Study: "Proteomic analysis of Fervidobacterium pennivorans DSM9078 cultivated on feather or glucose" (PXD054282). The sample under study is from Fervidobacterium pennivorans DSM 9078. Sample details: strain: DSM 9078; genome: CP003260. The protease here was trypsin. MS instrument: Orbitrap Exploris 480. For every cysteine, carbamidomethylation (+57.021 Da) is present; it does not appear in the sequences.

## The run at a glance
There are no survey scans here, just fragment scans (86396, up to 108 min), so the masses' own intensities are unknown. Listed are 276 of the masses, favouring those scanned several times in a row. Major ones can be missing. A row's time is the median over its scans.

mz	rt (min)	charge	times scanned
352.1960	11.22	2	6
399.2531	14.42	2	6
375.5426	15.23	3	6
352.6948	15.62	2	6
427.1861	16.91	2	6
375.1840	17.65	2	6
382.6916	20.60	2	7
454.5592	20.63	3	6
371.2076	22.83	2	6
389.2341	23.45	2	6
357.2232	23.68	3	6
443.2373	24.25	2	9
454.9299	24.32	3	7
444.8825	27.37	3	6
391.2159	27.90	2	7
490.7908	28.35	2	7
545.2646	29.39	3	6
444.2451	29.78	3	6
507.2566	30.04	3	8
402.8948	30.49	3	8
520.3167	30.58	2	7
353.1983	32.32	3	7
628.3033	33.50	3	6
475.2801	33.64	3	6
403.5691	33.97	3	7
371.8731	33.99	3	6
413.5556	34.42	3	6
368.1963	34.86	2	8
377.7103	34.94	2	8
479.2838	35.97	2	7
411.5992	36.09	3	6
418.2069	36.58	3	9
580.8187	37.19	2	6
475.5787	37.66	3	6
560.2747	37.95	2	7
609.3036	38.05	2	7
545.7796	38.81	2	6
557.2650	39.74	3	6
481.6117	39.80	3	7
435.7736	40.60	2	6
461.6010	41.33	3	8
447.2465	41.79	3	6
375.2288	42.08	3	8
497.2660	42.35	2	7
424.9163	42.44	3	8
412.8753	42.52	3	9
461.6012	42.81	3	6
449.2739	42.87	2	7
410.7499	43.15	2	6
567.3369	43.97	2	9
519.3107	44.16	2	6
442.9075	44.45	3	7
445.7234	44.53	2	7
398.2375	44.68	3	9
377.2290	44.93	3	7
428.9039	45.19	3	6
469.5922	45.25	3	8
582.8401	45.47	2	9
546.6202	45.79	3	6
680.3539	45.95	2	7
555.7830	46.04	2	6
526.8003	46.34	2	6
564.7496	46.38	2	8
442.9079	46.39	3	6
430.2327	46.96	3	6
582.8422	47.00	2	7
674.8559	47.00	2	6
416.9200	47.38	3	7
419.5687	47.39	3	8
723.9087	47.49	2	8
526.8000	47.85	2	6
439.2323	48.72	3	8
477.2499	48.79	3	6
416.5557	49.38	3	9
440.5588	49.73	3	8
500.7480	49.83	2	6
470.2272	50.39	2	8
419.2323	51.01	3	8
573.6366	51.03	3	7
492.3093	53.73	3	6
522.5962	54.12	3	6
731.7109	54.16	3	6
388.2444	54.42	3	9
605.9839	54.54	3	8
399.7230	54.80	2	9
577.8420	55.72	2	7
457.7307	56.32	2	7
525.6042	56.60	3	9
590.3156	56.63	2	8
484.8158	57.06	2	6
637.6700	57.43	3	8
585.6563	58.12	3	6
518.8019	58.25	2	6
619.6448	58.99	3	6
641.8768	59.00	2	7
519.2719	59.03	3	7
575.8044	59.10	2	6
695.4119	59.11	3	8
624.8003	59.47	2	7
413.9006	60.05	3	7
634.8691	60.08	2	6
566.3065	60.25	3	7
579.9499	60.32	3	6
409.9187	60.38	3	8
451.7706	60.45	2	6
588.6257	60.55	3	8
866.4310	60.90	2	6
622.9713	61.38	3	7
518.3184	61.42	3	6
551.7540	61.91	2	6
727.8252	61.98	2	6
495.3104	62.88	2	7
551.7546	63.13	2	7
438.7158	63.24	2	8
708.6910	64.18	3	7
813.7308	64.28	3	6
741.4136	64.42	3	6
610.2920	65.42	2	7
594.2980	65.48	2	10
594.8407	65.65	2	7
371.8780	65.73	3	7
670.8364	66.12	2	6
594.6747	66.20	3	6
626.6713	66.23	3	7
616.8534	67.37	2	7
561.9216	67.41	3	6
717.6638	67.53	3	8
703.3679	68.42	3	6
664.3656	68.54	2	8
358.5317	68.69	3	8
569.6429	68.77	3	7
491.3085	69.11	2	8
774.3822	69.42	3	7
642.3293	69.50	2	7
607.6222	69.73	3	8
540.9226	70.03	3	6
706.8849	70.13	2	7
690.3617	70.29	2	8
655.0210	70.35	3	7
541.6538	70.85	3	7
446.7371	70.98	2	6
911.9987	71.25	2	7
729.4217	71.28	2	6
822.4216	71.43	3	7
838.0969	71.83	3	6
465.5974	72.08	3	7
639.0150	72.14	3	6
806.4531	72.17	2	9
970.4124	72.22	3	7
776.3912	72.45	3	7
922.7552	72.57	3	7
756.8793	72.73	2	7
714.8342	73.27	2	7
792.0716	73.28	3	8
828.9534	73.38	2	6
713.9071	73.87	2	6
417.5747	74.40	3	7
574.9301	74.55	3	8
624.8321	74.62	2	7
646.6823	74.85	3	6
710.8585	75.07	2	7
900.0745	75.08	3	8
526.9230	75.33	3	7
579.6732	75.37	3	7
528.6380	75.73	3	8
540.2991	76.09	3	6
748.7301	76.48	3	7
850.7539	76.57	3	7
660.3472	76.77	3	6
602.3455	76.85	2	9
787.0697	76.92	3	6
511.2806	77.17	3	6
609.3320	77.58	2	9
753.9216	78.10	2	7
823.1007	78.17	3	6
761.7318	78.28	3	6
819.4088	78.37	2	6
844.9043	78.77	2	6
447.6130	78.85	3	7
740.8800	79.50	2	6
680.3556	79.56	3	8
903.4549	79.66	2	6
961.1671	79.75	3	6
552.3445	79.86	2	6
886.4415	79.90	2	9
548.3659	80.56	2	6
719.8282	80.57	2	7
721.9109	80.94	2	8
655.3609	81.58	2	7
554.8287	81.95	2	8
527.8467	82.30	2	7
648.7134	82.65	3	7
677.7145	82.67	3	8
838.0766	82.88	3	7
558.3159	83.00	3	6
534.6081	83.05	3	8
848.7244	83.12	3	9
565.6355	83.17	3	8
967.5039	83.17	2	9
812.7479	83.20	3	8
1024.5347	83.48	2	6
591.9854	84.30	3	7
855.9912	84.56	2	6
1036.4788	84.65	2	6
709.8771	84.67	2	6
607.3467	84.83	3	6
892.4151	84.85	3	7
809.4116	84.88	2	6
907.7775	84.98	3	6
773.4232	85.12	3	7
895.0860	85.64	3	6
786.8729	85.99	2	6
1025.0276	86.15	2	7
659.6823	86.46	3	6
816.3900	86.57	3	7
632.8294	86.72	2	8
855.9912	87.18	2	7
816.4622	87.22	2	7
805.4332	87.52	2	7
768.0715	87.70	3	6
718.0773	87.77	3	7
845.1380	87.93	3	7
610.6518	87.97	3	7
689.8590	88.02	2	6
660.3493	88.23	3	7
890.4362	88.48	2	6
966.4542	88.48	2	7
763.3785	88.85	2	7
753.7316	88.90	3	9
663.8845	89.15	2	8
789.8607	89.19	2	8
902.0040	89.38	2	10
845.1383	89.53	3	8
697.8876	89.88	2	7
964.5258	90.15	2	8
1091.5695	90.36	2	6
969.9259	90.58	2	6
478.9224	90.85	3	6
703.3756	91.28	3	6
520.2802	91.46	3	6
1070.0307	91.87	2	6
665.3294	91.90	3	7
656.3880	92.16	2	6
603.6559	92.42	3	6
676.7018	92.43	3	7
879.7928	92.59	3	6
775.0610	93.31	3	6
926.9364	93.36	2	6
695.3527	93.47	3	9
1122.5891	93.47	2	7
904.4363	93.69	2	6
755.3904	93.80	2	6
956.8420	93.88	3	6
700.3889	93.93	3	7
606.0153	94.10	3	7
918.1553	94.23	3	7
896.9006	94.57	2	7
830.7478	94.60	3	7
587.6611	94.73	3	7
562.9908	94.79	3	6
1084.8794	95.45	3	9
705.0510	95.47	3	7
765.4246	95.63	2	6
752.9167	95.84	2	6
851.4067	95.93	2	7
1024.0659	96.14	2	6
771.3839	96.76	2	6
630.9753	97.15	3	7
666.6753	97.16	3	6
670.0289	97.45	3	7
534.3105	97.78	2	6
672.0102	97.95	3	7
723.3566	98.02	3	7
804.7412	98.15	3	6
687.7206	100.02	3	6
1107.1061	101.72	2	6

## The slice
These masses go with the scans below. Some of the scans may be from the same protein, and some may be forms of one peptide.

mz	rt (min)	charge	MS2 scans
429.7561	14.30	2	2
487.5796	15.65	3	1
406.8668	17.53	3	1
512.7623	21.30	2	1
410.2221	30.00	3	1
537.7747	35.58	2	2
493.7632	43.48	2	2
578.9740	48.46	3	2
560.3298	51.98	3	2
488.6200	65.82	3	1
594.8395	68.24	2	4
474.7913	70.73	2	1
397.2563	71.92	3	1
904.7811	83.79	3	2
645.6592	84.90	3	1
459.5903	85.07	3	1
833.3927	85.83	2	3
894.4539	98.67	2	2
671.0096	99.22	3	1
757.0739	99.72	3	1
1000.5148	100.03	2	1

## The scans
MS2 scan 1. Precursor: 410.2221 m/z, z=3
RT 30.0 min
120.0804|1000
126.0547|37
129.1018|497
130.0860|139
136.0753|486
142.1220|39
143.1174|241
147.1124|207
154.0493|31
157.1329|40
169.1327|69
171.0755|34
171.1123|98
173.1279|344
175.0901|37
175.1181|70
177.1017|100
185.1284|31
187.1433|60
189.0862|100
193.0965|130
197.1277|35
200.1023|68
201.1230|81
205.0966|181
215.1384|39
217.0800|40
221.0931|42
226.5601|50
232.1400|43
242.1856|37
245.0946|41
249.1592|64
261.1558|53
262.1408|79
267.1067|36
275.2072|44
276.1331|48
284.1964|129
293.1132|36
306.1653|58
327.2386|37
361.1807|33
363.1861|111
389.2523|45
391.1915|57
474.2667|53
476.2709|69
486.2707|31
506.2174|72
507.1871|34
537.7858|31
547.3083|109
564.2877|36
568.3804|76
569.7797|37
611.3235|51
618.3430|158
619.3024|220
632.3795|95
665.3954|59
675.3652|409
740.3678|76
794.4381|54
Interpretation: LTGYEYIKNK
Match confidence: 0.99
Fragment annotation: y1-H2O (129.1018); y1-NH3 (130.0860); Imm-Y (136.0753); y1 (147.1124); a2 (187.1433); b2-H2O (197.1277); b2 (215.1384); y2 (261.1558); y3 (389.2523); y5 (665.3954); y6 (794.4381)

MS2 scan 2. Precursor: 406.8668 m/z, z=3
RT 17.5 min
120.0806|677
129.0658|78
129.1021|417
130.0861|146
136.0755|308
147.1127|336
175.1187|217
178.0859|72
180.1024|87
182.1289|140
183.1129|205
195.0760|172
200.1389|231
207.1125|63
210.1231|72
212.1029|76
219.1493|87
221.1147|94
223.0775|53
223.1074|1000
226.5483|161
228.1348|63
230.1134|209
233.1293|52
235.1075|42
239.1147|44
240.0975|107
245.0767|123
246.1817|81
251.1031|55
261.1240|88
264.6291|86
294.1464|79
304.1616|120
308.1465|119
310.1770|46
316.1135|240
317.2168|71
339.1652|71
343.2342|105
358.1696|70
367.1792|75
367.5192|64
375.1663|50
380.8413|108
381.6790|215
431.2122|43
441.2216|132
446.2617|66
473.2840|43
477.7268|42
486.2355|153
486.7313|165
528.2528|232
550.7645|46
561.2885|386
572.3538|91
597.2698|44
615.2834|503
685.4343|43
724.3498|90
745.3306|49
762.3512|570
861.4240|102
Interpretation: TQQVFSSHER
Match confidence: 0.99
Fragment annotation: Imm-F (120.0806); y1 (175.1187); b2-H2O (212.1029); y3++ (221.1147); b2 (230.1134); y4++ (264.6291); y2 (304.1616); y5++ (308.1465); b3 (358.1696); y6++ (381.6790); y7++ (431.2122); y3 (441.2216); y8-H2O++ (486.2355); y8-NH3++ (486.7313); y4 (528.2528); y9-NH3++ (550.7645); y5-H2O (597.2698); y5 (615.2834); y6-NH3 (745.3306); y6 (762.3512); y7 (861.4240)

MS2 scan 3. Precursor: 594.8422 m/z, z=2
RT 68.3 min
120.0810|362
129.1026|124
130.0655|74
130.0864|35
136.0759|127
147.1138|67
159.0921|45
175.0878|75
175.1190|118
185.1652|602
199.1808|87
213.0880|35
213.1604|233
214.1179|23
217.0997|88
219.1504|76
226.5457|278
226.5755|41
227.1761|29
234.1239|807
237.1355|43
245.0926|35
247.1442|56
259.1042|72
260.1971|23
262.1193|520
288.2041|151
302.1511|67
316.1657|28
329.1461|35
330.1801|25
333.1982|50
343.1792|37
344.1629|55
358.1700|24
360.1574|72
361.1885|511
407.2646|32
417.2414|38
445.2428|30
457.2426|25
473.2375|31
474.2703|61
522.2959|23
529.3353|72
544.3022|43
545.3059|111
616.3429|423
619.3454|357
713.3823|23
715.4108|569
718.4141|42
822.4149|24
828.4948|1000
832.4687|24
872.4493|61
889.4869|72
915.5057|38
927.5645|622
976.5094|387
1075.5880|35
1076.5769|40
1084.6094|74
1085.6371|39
Interpretation: NFVLVAQEIR
Match confidence: 0.99
Fragment annotation: Imm-F (120.0810); y1 (175.1190); int VL-CO (185.1652); int VL (213.1604); int FV-CO (219.1504); a2 (234.1239); b2-NH3 (245.0926); int FV (247.1442); b2 (262.1193); y2 (288.2041); int AQE (329.1461); b3-H2O (343.1792); b3-NH3 (344.1629); b3 (361.1885); b4-NH3 (457.2426); b4 (474.2703); y4 (545.3059); y5 (616.3429); y6 (715.4108); y7 (828.4948); y8 (927.5645)

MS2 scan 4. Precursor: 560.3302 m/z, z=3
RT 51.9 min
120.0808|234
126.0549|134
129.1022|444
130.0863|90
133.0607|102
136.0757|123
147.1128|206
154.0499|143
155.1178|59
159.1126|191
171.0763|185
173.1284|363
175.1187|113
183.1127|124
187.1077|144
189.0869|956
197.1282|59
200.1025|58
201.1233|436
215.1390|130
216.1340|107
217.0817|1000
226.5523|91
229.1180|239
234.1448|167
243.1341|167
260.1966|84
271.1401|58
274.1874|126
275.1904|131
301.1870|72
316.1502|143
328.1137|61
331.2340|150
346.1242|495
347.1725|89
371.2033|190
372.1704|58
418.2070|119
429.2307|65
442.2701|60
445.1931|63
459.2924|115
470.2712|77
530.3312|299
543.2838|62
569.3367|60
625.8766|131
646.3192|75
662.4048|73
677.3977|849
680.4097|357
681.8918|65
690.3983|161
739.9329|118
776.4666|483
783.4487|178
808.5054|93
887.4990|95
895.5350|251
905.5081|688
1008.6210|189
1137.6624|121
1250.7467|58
Interpretation: LSVELELSKPIVHSK
Match confidence: 0.99
Fragment annotation: y1-H2O (129.1022); y1-NH3 (130.0863); y1 (147.1128); a2 (173.1284); b2-H2O (183.1127); b2 (201.1233); y2-H2O (216.1340); y2 (234.1448); int SVE (316.1502); y3 (371.2033); b4 (429.2307); y4 (470.2712); y10++ (569.3367); y11++ (625.8766); y6-H2O (662.4048); y6 (680.4097); y12-NH3++ (681.8918); y12++ (690.3983); y13++ (739.9329); y14++ (783.4487); y7 (808.5054); y8 (895.5350); y9 (1008.6210); y10 (1137.6624); y11 (1250.7467)
Probably mixed in: SEEVFAQALK, charge 2, m/z 561.30; its peaks: b2 (217.0817); y2 (260.1966); y3 (331.2340); b3 (346.1242); b4 (445.1931); y4 (459.2924); y5 (530.3312); y6 (677.3977); y7 (776.4666); y8 (905.5081)

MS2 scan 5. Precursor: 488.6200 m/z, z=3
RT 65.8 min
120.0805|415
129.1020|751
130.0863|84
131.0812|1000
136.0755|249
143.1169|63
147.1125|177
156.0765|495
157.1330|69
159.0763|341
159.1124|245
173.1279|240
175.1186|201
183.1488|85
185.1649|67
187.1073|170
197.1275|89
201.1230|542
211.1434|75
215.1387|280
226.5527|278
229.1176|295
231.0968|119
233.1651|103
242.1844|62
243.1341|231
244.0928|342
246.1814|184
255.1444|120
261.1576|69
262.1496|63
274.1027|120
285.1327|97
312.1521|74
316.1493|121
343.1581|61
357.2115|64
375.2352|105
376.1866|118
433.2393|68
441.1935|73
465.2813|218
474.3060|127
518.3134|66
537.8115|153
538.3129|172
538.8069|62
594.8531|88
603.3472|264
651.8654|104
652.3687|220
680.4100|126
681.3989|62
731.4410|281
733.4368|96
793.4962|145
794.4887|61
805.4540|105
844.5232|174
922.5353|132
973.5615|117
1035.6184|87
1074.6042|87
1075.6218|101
Relative to scan 4, the neutral mass is about 215.13 Da lighter. Shared peaks include scan 4's b2. Shifted by that mass: that scan's y3 to 156.0765 (y1 here), y4 to 255.1444 (y2 here), y6 to 465.2813 (y4 here), y8 to 680.4100 (y6 here), y9 to 793.4962 (y7 here).
Interpretation: LSVELELSKPIVH
Match confidence: 0.99
Fragment annotation: y1 (156.0765); a2 (173.1279); b2 (201.1230); y2 (255.1444); y4 (465.2813); y9++ (518.3134); y6 (680.4100); y7 (793.4962); y8 (922.5353); y9 (1035.6184)

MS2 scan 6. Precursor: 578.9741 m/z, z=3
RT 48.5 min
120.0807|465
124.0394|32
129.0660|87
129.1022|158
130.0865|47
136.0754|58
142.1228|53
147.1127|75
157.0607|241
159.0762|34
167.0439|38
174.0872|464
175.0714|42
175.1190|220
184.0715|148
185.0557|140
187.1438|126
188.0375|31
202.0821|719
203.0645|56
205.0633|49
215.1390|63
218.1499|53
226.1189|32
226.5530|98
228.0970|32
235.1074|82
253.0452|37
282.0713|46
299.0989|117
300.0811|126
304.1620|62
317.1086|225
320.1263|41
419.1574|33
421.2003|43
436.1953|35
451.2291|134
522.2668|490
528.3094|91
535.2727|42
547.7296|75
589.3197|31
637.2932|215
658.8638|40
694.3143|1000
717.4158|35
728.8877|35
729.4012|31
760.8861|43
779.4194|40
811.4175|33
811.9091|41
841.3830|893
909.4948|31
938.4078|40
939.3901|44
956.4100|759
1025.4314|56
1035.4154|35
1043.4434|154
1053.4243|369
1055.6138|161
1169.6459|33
Interpretation: ITGM[+15.9949]FNPQLKEELAK
Match confidence: 0.90
Fragment annotation: Imm-F (120.0807); y1-H2O (129.1022); y1-NH3 (130.0865); y1 (147.1127); a2 (187.1438); b2 (215.1390); y2 (218.1499); y9++ (528.3094); y5 (589.3197); y11++ (658.8638); y6 (717.4158); y13++ (760.8861); y14-CH4SO++ (779.4194); y14++ (811.4175); y9 (1055.6138); y10 (1169.6459)
Probably mixed in: NSDFGDAFER, charge 2, m/z 579.25; its peaks: y1 (175.1190); b2 (202.0821); y2 (304.1620); b3 (317.1086); y3 (451.2291); y4 (522.2668); y5 (637.2932); y6 (694.3143); y7 (841.3830); y8 (956.4100); y9 (1043.4434)

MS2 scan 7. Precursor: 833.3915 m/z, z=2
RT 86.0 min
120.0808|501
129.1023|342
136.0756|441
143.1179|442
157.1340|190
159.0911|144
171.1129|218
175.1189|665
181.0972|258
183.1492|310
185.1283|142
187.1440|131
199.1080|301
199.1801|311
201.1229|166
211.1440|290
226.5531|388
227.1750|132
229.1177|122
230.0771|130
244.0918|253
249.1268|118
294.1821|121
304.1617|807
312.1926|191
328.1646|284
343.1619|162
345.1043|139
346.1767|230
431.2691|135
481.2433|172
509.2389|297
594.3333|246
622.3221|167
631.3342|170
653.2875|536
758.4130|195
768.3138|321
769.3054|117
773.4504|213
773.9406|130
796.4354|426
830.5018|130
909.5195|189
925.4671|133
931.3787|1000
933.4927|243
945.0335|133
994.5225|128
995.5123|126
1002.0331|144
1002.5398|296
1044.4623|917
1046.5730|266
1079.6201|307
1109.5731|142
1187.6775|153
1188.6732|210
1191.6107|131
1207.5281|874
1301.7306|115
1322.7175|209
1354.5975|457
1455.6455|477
Interpretation: LPTFYIYDAYDER
Match confidence: 0.99
Fragment annotation: Imm-F (120.0808); Imm-Y (136.0756); int PT-CO (171.1129); y1 (175.1189); int PT-H2O (181.0972); a2 (183.1492); int PT (199.1080); b2 (211.1440); b3-H2O (294.1821); y2 (304.1617); b3 (312.1926); int PTF-H2O (328.1646); int PTF (346.1767); int PTFY (509.2389); b5 (622.3221); y5 (653.2875); y6 (768.3138); y7 (931.3787); y8 (1044.4623); y9 (1207.5281); y10 (1354.5975); y11 (1455.6455)

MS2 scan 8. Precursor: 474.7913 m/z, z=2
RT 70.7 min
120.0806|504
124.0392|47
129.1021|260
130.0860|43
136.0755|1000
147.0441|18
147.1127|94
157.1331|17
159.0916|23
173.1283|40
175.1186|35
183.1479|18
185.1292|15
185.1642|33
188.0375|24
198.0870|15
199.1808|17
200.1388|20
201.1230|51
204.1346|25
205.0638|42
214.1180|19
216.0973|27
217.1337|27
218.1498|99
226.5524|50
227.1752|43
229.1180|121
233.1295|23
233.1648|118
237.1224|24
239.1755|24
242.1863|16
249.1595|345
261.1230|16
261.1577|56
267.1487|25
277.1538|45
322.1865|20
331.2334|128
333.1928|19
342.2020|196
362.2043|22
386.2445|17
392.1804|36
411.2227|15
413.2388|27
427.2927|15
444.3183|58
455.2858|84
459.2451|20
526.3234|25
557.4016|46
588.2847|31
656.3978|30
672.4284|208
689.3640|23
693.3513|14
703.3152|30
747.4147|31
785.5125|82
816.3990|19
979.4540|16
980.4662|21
Interpretation: YLDIILAK
Match confidence: 0.99
Fragment annotation: y1-H2O (129.1021); y1-NH3 (130.0860); Imm-Y (136.0755); y1 (147.1127); int LA-CO (157.1331); int LA (185.1292); int II-CO (199.1808); y2-H2O (200.1388); y2-NH3 (201.1230); y2 (218.1498); int II (227.1752); int LD (229.1180); a2 (249.1595); b2 (277.1538); y3 (331.2334); int LDI (342.2020); b3 (392.1804); y4-NH3 (427.2927); y4 (444.3183); int LDII (455.2858); y5 (557.4016); y6 (672.4284); y7 (785.5125)

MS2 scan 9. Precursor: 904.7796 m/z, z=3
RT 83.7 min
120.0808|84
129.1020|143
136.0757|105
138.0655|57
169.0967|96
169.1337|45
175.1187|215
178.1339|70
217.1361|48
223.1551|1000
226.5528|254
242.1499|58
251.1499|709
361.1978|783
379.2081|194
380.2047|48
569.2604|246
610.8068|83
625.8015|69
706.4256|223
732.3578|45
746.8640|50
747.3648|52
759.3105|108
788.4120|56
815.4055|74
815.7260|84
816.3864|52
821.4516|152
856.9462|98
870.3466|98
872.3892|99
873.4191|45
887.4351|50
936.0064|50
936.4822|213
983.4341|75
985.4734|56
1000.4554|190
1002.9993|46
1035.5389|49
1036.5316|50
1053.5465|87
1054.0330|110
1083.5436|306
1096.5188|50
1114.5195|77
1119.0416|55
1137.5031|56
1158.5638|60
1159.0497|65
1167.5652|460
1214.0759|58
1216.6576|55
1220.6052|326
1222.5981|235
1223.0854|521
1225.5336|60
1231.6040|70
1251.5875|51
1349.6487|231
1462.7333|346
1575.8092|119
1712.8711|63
Interpretation: HIQPMTYEHILEHFDDTAFVIR
Match confidence: 0.99
Fragment annotation: Imm-F (120.0808); Imm-Y (136.0757); y1 (175.1187); a2 (223.1551); int IQ (242.1499); b2 (251.1499); b3-H2O (361.1978); b3 (379.2081); b9++ (569.2604); y10++ (610.8068); b10++ (625.8015); y6 (706.4256); b12++ (746.8640); b12++ isotope (747.3648); int PMTYEH (759.3105); y13++ (788.4120); b13++ (815.4055); y7 (821.4516); y14++ (856.9462); y8 (936.4822); b8-NH3 (983.4341); b8 (1000.4554); y16++ (1002.9993); y9 (1083.5436); y18++ (1119.0416); b9 (1137.5031); y19-H2O++ (1158.5638); y19-NH3++ (1159.0497); y19++ (1167.5652); y10 (1220.6052); y20-H2O++ (1222.5981); y20-NH3++ (1223.0854); y20++ (1231.6040); y11 (1349.6487); y12 (1462.7333); y13 (1575.8092); y14 (1712.8711)

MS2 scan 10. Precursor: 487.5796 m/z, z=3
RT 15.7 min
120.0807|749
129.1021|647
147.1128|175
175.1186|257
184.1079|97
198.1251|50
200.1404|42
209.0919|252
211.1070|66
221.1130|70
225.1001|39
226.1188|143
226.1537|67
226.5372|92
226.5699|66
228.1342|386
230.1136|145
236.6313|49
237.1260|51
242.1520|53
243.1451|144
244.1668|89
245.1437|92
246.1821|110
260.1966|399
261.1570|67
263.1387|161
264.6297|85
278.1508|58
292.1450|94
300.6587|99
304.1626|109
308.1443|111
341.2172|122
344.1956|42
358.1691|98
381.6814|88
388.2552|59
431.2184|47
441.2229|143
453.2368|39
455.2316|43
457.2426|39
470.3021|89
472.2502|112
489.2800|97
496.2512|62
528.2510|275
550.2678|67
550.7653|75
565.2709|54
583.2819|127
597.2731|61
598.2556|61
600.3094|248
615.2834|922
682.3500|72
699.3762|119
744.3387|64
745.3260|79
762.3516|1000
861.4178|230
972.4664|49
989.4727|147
Compared with scan 2, the neutral mass is about 242.14 Da heavier. Shared peaks include scan 2's y4, y4++, y5, y5++, y6, y6++, y7 and y7++. Moved by the same mass: that scan's b2 to 472.2502 (b4 here), b3 to 600.3094 (b5 here).
Interpretation: NKTQQVFSSHER
Match confidence: 0.99
Fragment annotation: Imm-F (120.0807); y1 (175.1186); int QV-CO (200.1404); y3++ (221.1130); int SH (225.1001); b2-NH3 (226.1188); int QV (228.1342); int TQ (230.1136); b4++ (236.6313); b2 (243.1451); y4++ (264.6297); b5-NH3++ (292.1450); b5++ (300.6587); y2 (304.1626); y5++ (308.1443); b3 (344.1956); int TQQ (358.1691); y6++ (381.6814); y7++ (431.2184); y3 (441.2229); b4-NH3 (455.2316); int TQQV (457.2426); b4 (472.2502); y4 (528.2510); y9-H2O++ (550.2678); y9-NH3++ (550.7653); b5-NH3 (583.2819); y5-H2O (597.2731); y5-NH3 (598.2556); b5 (600.3094); y5 (615.2834); b6-NH3 (682.3500); b6 (699.3762); y6-H2O (744.3387); y6-NH3 (745.3260); y6 (762.3516); y7 (861.4178); y8-NH3 (972.4664); y8 (989.4727)

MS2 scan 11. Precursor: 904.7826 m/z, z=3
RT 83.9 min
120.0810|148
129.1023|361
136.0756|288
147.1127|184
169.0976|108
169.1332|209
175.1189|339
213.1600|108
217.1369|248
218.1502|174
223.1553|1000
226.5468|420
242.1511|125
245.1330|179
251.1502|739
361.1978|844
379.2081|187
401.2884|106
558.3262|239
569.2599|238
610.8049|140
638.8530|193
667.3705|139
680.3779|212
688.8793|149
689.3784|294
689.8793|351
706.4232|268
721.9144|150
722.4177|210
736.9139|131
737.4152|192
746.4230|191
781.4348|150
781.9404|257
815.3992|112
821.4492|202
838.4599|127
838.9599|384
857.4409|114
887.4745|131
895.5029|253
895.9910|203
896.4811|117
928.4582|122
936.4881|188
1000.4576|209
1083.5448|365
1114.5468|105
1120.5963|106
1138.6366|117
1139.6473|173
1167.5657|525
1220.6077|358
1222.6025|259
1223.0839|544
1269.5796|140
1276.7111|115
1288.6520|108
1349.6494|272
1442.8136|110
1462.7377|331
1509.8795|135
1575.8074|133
The same precursor as scan 9 and at about the same time. Shared peaks include scan 9's y8, y9, y10, y10++, y11, y12, y13 and y19++.
Interpretation: HIQPMTYEHILEHFDDTAFVIR
Match confidence: 0.99
Fragment annotation: Imm-F (120.0810); Imm-Y (136.0756); y1 (175.1189); int VI (213.1600); a2 (223.1553); int IQ (242.1511); b2 (251.1502); b3-H2O (361.1978); b3 (379.2081); b9++ (569.2599); y10++ (610.8049); y6 (706.4232); b13++ (815.3992); y7 (821.4492); y8 (936.4881); b8 (1000.4576); y9 (1083.5448); y19++ (1167.5657); y10 (1220.6077); y20-H2O++ (1222.6025); y20-NH3++ (1223.0839); y11 (1349.6494); y12 (1462.7377); y13 (1575.8074)

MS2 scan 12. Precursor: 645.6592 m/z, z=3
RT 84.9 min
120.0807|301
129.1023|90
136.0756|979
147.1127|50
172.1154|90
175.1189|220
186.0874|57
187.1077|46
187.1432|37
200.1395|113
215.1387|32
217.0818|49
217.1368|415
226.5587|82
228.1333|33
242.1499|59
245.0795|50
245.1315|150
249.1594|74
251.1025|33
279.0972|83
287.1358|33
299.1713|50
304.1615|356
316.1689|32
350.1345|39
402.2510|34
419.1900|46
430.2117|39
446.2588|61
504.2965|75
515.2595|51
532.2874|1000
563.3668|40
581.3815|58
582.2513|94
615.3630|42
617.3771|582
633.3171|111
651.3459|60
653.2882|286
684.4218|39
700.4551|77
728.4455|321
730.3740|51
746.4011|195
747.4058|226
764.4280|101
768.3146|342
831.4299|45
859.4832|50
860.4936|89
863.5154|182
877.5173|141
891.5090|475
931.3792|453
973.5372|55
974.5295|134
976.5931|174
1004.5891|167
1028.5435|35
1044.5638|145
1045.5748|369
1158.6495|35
Against scan 7, the neutral mass is about 269.19 Da heavier. The peaks in common include that scan's y1, y2, y5, y6 and y7. Shifted by that mass: scan 7's b3 to 581.3815 (b5 here), b5 to 891.5090 (b7 here).
Interpretation: LRLPTFYIYDAYDER
Match confidence: 0.99
Fragment annotation: Imm-F (120.0807); Imm-Y (136.0756); y1 (175.1189); int YD-CO (251.1025); int YD (279.0972); y2-NH3 (287.1358); y2 (304.1615); int YDA (350.1345); y3 (419.1900); b7++ (446.2588); b5-H2O (563.3668); b5 (581.3815); y4 (582.2513); y5 (653.2882); a6 (700.4551); b6 (728.4455); y6 (768.3146); a7 (863.5154); b7 (891.5090); y7 (931.3792); a8 (976.5931); b8 (1004.5891)
Probably mixed in: MIANILSEIER, charge 2, m/z 644.85; its peaks: b2 (245.1315); b3 (316.1689); b4 (430.2117); y5 (633.3171); y6 (746.4011); y7 (859.4832); y8 (973.5372); y9 (1044.5638)

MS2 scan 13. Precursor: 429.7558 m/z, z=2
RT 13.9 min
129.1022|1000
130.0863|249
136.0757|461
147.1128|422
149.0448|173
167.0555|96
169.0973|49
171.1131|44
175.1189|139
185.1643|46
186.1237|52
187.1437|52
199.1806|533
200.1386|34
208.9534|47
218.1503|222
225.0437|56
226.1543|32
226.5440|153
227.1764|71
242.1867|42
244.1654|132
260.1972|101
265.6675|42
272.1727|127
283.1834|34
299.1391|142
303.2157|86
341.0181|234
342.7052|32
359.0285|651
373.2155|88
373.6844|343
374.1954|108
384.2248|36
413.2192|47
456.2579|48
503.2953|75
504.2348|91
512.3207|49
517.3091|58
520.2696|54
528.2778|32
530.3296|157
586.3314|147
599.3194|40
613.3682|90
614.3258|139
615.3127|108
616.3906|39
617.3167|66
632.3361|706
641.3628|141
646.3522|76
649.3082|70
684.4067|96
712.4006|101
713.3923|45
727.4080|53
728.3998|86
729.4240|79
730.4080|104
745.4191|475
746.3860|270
Interpretation: LIEREAK
Match confidence: 0.99
Fragment annotation: y1-H2O (129.1022); y1-NH3 (130.0863); y1 (147.1128); a2 (199.1806); y2-H2O (200.1386); y2 (218.1503); b2 (227.1764); y6++ (373.2155); y4 (503.2953); b4 (512.3207); int IERE (528.2778); a5 (613.3682); y5-H2O (614.3258); y5-NH3 (615.3127); y5 (632.3361); b5 (641.3628); a6 (684.4067); b6 (712.4006); y6-H2O (727.4080); y6-NH3 (728.3998); y6 (745.4191)

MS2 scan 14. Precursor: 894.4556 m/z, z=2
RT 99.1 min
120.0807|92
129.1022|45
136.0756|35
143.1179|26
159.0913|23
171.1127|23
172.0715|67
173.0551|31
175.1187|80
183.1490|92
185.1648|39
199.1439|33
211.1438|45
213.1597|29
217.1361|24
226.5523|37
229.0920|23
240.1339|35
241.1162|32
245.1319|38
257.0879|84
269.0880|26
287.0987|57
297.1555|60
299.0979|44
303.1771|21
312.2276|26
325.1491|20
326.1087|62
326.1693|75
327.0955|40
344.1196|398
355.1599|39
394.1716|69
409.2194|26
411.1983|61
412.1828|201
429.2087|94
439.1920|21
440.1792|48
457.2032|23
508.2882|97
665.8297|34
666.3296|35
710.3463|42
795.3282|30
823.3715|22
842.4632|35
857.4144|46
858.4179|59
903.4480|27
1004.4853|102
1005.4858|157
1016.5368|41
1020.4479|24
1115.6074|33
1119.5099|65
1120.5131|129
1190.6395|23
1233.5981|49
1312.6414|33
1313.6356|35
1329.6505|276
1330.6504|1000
Interpretation: ESIEDVVLQLTEQER
Match confidence: 0.90
Fragment annotation: y1 (175.1187); y7 (903.4480); y8 (1016.5368); y9 (1115.6074)

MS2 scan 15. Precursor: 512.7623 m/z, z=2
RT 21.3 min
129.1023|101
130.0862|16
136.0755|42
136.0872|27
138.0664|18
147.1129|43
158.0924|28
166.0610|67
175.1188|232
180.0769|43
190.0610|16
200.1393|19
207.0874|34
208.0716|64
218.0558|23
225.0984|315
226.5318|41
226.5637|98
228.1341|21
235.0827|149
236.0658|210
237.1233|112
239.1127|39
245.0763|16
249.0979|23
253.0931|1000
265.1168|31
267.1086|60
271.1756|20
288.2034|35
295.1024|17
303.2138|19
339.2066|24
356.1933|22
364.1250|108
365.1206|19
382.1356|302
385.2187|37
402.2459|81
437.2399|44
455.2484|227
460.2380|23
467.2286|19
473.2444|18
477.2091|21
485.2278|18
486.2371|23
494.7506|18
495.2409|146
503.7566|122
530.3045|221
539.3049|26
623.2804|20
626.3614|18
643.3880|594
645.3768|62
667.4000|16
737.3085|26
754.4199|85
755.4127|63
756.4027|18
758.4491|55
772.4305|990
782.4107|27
Interpretation: DHELQNIR
Match confidence: 0.99
Fragment annotation: y1-NH3 (158.0924); y1 (175.1188); int NI-CO (200.1393); a2 (225.0984); int NI (228.1341); b2-H2O (235.0827); int HE-CO (239.1127); int HE-H2O (249.0979); b2 (253.0931); int HE (267.1086); y2-NH3 (271.1756); y2 (288.2034); int LQN (356.1933); b3-H2O (364.1250); b3 (382.1356); y3-NH3 (385.2187); y3 (402.2459); y7++ (455.2484); b4-H2O (477.2091); precursor-H2O++ (503.7566); y4 (530.3045); b5 (623.2804); y5-NH3 (626.3614); y5 (643.3880); y6-H2O (754.4199); y6 (772.4305)

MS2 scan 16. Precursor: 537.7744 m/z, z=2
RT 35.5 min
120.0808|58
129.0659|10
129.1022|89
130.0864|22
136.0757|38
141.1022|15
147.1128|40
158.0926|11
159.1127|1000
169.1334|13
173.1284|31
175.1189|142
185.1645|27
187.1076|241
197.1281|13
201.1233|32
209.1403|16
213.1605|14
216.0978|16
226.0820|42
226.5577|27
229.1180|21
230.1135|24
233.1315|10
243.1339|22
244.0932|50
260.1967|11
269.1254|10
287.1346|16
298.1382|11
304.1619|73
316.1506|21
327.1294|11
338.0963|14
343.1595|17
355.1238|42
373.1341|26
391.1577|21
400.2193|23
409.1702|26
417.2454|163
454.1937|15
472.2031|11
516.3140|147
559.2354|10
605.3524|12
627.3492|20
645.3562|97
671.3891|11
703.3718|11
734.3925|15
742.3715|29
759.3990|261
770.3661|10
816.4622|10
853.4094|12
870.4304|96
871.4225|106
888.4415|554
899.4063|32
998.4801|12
Interpretation: SVENEVLER
Match confidence: 0.99
Fragment annotation: y1-NH3 (158.0926); a2 (159.1127); y1 (175.1189); int VL-CO (185.1645); b2 (187.1076); int VE-CO (201.1233); int VL (213.1605); int EN-CO (216.0978); int EN-H2O (226.0820); int VE (229.1180); int LE (243.1339); int EN (244.0932); y2-NH3 (287.1346); b3-H2O (298.1382); y2 (304.1619); b3 (316.1506); int VEN (343.1595); int ENE-H2O (355.1238); int ENE (373.1341); y3-NH3 (400.2193); y3 (417.2454); int VENE (472.2031); y4 (516.3140); b5 (559.2354); y5-H2O (627.3492); y5 (645.3562); y6-NH3 (742.3715); y6 (759.3990); y7-H2O (870.4304); y7-NH3 (871.4225); y7 (888.4415)

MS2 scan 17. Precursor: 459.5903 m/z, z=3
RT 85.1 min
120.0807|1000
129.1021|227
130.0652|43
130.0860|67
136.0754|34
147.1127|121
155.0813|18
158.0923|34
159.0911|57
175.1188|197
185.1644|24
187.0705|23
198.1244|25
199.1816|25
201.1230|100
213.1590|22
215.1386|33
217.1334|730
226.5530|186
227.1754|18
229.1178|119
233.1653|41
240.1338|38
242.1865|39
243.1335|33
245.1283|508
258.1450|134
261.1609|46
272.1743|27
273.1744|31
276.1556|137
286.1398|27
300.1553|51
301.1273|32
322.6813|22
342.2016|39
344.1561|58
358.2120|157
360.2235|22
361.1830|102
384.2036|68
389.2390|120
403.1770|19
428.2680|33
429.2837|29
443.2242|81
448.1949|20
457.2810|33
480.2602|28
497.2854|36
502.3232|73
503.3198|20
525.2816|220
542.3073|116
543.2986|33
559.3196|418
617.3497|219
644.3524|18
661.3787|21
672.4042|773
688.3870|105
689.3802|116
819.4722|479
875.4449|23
Interpretation: KLWNFADLLEK
Match confidence: 0.99
Fragment annotation: Imm-F (120.0807); y1-H2O (129.1021); y1-NH3 (130.0860); y1 (147.1127); Imm-W (159.0911); b2 (242.1865); y2-H2O (258.1450); y2 (276.1556); int ADL (300.1553); int DLL (342.2016); y3 (389.2390); b3 (428.2680); int WNF (448.1949); y4 (502.3232); b4-NH3 (525.2816); b4 (542.3073); y5 (617.3497); a5 (661.3787); y6 (688.3870); b5 (689.3802); b7 (875.4449)

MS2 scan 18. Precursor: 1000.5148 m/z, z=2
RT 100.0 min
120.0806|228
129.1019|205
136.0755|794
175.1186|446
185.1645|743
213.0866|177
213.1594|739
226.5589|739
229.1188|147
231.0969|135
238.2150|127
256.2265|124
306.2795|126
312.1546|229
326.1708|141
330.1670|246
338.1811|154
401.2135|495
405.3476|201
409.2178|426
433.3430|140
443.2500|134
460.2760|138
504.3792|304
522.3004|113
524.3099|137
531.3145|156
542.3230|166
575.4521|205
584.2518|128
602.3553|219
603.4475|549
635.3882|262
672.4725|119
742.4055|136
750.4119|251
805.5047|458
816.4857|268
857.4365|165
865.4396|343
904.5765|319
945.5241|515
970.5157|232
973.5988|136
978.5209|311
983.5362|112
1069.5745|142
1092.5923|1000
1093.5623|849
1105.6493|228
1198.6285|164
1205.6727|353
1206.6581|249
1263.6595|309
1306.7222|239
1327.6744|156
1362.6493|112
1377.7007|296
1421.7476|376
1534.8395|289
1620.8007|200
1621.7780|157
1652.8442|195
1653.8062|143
Interpretation: FSLPDLEEVIDLLDPER
Match confidence: 0.90
Fragment annotation: Imm-F (120.0806); y1 (175.1186); y3 (401.2135); y6 (742.4055); y7 (857.4365); y8 (970.5157); y9 (1069.5745); y10 (1198.6285); y11 (1327.6744); y14 (1652.8442)

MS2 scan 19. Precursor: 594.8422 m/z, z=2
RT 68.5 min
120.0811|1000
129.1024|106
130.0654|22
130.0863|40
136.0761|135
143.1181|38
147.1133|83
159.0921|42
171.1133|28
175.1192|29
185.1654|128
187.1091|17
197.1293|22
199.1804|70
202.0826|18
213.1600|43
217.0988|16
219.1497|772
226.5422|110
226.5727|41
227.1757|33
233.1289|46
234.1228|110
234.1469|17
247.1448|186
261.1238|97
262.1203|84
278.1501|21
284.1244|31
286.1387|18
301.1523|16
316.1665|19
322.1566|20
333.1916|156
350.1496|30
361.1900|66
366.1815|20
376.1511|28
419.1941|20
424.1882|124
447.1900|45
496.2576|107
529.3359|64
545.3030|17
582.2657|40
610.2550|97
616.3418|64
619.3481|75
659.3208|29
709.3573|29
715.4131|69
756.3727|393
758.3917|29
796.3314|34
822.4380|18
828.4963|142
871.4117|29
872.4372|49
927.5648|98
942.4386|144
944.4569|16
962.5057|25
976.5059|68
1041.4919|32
Same precursor as scan 3 and at about the same time. Recurring here: that scan's b2, b3, y1, y4, y5, y6, y7 and y8.
Interpretation: NFVLVAQEIR
Match confidence: 0.99
Fragment annotation: Imm-F (120.0811); y1 (175.1192); a2 (234.1228); b2 (262.1203); a3 (333.1916); b3 (361.1900); y4 (545.3030); y5 (616.3418); y6 (715.4131); y7 (828.4963); y8 (927.5648)

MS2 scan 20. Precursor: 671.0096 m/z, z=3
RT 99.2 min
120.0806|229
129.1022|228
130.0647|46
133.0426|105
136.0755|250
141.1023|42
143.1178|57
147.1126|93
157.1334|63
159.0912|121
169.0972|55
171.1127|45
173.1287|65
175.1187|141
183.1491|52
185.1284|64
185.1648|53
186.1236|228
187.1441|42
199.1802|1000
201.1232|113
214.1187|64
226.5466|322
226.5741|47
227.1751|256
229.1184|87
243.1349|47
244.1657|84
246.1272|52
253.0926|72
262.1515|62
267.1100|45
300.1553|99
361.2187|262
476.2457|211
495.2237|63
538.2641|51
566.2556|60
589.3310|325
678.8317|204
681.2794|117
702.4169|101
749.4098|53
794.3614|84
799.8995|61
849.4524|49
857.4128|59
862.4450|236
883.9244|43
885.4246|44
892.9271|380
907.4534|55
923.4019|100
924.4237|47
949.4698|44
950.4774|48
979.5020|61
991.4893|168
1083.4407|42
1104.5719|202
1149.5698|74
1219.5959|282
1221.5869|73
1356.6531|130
Interpretation: LIADIEHDLECILDVSR
Match confidence: 0.99
Fragment annotation: Imm-C(cam) (133.0426); int IA-CO (157.1334); y1 (175.1187); int IA (185.1284); a2 (199.1802); int DI-CO (201.1232); b2 (227.1751); int DI (229.1184); int IE (243.1349); int HD (253.0926); y2 (262.1515); int EH (267.1100); int IAD (300.1553); y3 (361.2187); y4 (476.2457); int DIEH (495.2237); y5 (589.3310); y11++ (678.8317); y6 (702.4169); y13++ (799.8995); y14++ (857.4128); y7 (862.4450); y15-H2O++ (883.9244); y15++ (892.9271); b8 (907.4534); y16++ (949.4698); y8 (991.4893); y9 (1104.5719); b10 (1149.5698); y10 (1219.5959); y11 (1356.6531)

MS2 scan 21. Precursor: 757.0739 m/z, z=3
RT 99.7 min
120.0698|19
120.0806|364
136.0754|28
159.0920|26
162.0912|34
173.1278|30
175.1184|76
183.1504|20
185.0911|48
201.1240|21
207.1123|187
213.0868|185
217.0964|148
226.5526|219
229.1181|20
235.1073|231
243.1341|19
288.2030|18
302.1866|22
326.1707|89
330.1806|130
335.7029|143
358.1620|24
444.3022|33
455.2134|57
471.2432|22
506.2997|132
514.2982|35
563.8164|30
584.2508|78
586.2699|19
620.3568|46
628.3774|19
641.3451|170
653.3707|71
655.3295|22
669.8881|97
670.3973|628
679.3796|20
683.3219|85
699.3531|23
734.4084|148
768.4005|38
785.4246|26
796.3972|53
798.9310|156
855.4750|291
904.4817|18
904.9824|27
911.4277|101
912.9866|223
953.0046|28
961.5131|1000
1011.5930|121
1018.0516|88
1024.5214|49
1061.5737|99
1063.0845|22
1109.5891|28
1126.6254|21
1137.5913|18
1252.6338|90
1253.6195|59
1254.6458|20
Relative to scan 18, the neutral mass is about 269.18 Da heavier. The peaks in common include scan 18's y1. Shifted by that mass: that scan's y3 to 670.3973 (y5 here), y6 to 1011.5930 (y8 here), y7 to 1126.6254 (y9 here).
Interpretation: FSLPDLEEVIDLLDPERLR
Match confidence: 0.99
Fragment annotation: Imm-F (120.0806); int SL-CO (173.1278); y1 (175.1184); int PD-CO (185.0911); int SL (201.1240); a2 (207.1123); int PD (213.0868); b2-H2O (217.0964); int DL (229.1181); b2 (235.1073); int LE (243.1341); y2 (288.2030); int LPD (326.1707); b3-H2O (330.1806); y5++ (335.7029); int DLE (358.1620); y3 (444.3022); int PDLE (455.2134); int LEEV (471.2432); y8++ (506.2997); y9++ (563.8164); int PDLEE (584.2508); y10++ (620.3568); y16+++ (641.3451); y5-NH3 (653.3707); y11++ (669.8881); y5 (670.3973); int PDLEEV (683.3219); y12++ (734.4084); y6-NH3 (768.4005); y6 (785.4246); y13++ (798.9310); y14++ (855.4750); y15-NH3++ (904.4817); y15-NH3++ isotope (904.9824); y15++ (912.9866); y16-NH3++ (953.0046); y16++ (961.5131); y8 (1011.5930); y17++ (1018.0516); y18++ (1061.5737); y9-NH3 (1109.5891); y9 (1126.6254)

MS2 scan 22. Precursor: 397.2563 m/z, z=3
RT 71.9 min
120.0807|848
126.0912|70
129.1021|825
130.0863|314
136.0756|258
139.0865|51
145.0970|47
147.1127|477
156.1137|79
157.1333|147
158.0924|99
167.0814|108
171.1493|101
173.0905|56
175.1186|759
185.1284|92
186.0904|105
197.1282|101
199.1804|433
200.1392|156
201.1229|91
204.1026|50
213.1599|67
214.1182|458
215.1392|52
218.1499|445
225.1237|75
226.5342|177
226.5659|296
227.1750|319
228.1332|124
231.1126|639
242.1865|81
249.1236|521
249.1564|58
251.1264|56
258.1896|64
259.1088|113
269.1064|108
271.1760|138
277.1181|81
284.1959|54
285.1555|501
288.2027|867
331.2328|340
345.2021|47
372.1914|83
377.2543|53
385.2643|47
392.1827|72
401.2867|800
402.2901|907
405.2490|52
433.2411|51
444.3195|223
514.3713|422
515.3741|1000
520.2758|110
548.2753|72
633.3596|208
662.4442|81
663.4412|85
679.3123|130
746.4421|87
Against scan 8, this peptide measures about 241.18 Da heavier. Shared peaks include that scan's y1, y2, y3 and y4. Moved by the same mass: scan 8's b3 to 633.3596 (b5 here).
Interpretation: IKYLDIILAK
Match confidence: 0.99
Fragment annotation: y1-H2O (129.1021); y1-NH3 (130.0863); Imm-Y (136.0756); y1 (147.1127); y2-H2O (200.1392); y2-NH3 (201.1229); y2 (218.1499); b2 (242.1865); y3 (331.2328); a3 (377.2543); b3 (405.2490); y4 (444.3195); b5 (633.3596); b6 (746.4421)

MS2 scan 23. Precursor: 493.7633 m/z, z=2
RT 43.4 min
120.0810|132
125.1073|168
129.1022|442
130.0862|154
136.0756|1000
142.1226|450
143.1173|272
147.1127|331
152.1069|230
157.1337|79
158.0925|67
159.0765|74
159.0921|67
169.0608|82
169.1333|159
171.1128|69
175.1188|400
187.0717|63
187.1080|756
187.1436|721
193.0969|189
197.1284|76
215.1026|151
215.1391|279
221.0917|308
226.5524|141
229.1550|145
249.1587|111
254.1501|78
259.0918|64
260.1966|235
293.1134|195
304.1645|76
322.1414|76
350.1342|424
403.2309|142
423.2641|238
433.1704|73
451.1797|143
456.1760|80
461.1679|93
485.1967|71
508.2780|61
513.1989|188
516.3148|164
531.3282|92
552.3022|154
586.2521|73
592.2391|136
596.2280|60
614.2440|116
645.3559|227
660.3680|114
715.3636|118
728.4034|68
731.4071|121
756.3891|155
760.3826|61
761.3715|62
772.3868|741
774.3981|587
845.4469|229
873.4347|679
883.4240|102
Against scan 1, this peptide measures about 242.13 Da lighter. Recurring here: that scan's b2 and y1. Shifted by that mass: scan 1's y5 to 423.2641 (y3 here), y6 to 552.3022 (y4 here).
Interpretation: LTGYEYIK
Match confidence: 0.99
Fragment annotation: y1-H2O (129.1022); y1-NH3 (130.0862); Imm-Y (136.0756); y1 (147.1127); a2 (187.1436); b2-H2O (197.1284); b2 (215.1391); b3-H2O (254.1501); y2 (260.1966); int TGY (322.1414); int GYE (350.1342); y3 (423.2641); int TGYE (451.1797); int YEY (456.1760); int GYEY (513.1989); y4 (552.3022); y5 (715.3636); y6 (772.3868); y7 (873.4347)
Probably mixed in: EGLYGINAEEVKR, charge 3, m/z 493.26; its peaks: y1 (175.1188); b2 (187.0717); y4 (531.3282); y5 (660.3680); y6 (731.4071); y7 (845.4469)

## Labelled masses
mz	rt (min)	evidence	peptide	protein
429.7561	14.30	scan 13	LIEREAK	Mismatch repair ATPase (MutS family) (H9UAY9)
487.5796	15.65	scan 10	NKTQQVFSSHER	Mismatch repair ATPase (MutS family) (H9UAY9)
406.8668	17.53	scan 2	TQQVFSSHER	Mismatch repair ATPase (MutS family) (H9UAY9)
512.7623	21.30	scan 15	DHELQNIR	Mismatch repair ATPase (MutS family) (H9UAY9)
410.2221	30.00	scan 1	LTGYEYIKNK	Mismatch repair ATPase (MutS family) (H9UAY9)
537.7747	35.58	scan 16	SVENEVLER	Mismatch repair ATPase (MutS family) (H9UAY9)
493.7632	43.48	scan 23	LTGYEYIK	Mismatch repair ATPase (MutS family) (H9UAY9)
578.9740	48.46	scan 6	ITGM[+15.9949]FNPQLKEELAK	Mismatch repair ATPase (MutS family) (H9UAY9)
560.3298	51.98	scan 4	LSVELELSKPIVHSK	Mismatch repair ATPase (MutS family) (H9UAY9)
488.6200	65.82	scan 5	LSVELELSKPIVH	Mismatch repair ATPase (MutS family) (H9UAY9)
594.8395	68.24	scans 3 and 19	NFVLVAQEIR	Mismatch repair ATPase (MutS family) (H9UAY9)
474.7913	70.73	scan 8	YLDIILAK	Mismatch repair ATPase (MutS family) (H9UAY9)
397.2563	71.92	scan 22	IKYLDIILAK	Mismatch repair ATPase (MutS family) (H9UAY9)
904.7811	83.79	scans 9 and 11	HIQPMTYEHILEHFDDTAFVIR	Mismatch repair ATPase (MutS family) (H9UAY9)
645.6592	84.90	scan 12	LRLPTFYIYDAYDER	Mismatch repair ATPase (MutS family) (H9UAY9)
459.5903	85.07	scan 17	KLWNFADLLEK	Mismatch repair ATPase (MutS family) (H9UAY9)
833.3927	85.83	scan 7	LPTFYIYDAYDER	Mismatch repair ATPase (MutS family) (H9UAY9)
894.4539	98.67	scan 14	ESIEDVVLQLTEQER	Mismatch repair ATPase (MutS family) (H9UAY9)
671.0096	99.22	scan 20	LIADIEHDLECILDVSR	Mismatch repair ATPase (MutS family) (H9UAY9)
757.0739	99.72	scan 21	FSLPDLEEVIDLLDPERLR	Mismatch repair ATPase (MutS family) (H9UAY9)
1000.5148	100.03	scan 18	FSLPDLEEVIDLLDPER	Mismatch repair ATPase (MutS family) (H9UAY9)

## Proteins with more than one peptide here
- Scans 1, 2, 3, 4, 5, 6, 7, 8, 9, 10, 11, 12, 13, 14, 15, 16, 17, 18, 19, 20, 21, 22 and 23: 21 peptides of Mismatch repair ATPase (MutS family) (Ferpe_0544, H9UAY9). These scans cover residues 16-25, 39-84, 105-158, 184-207, 211-221, 226-235 and 238-275 of its 488 residues.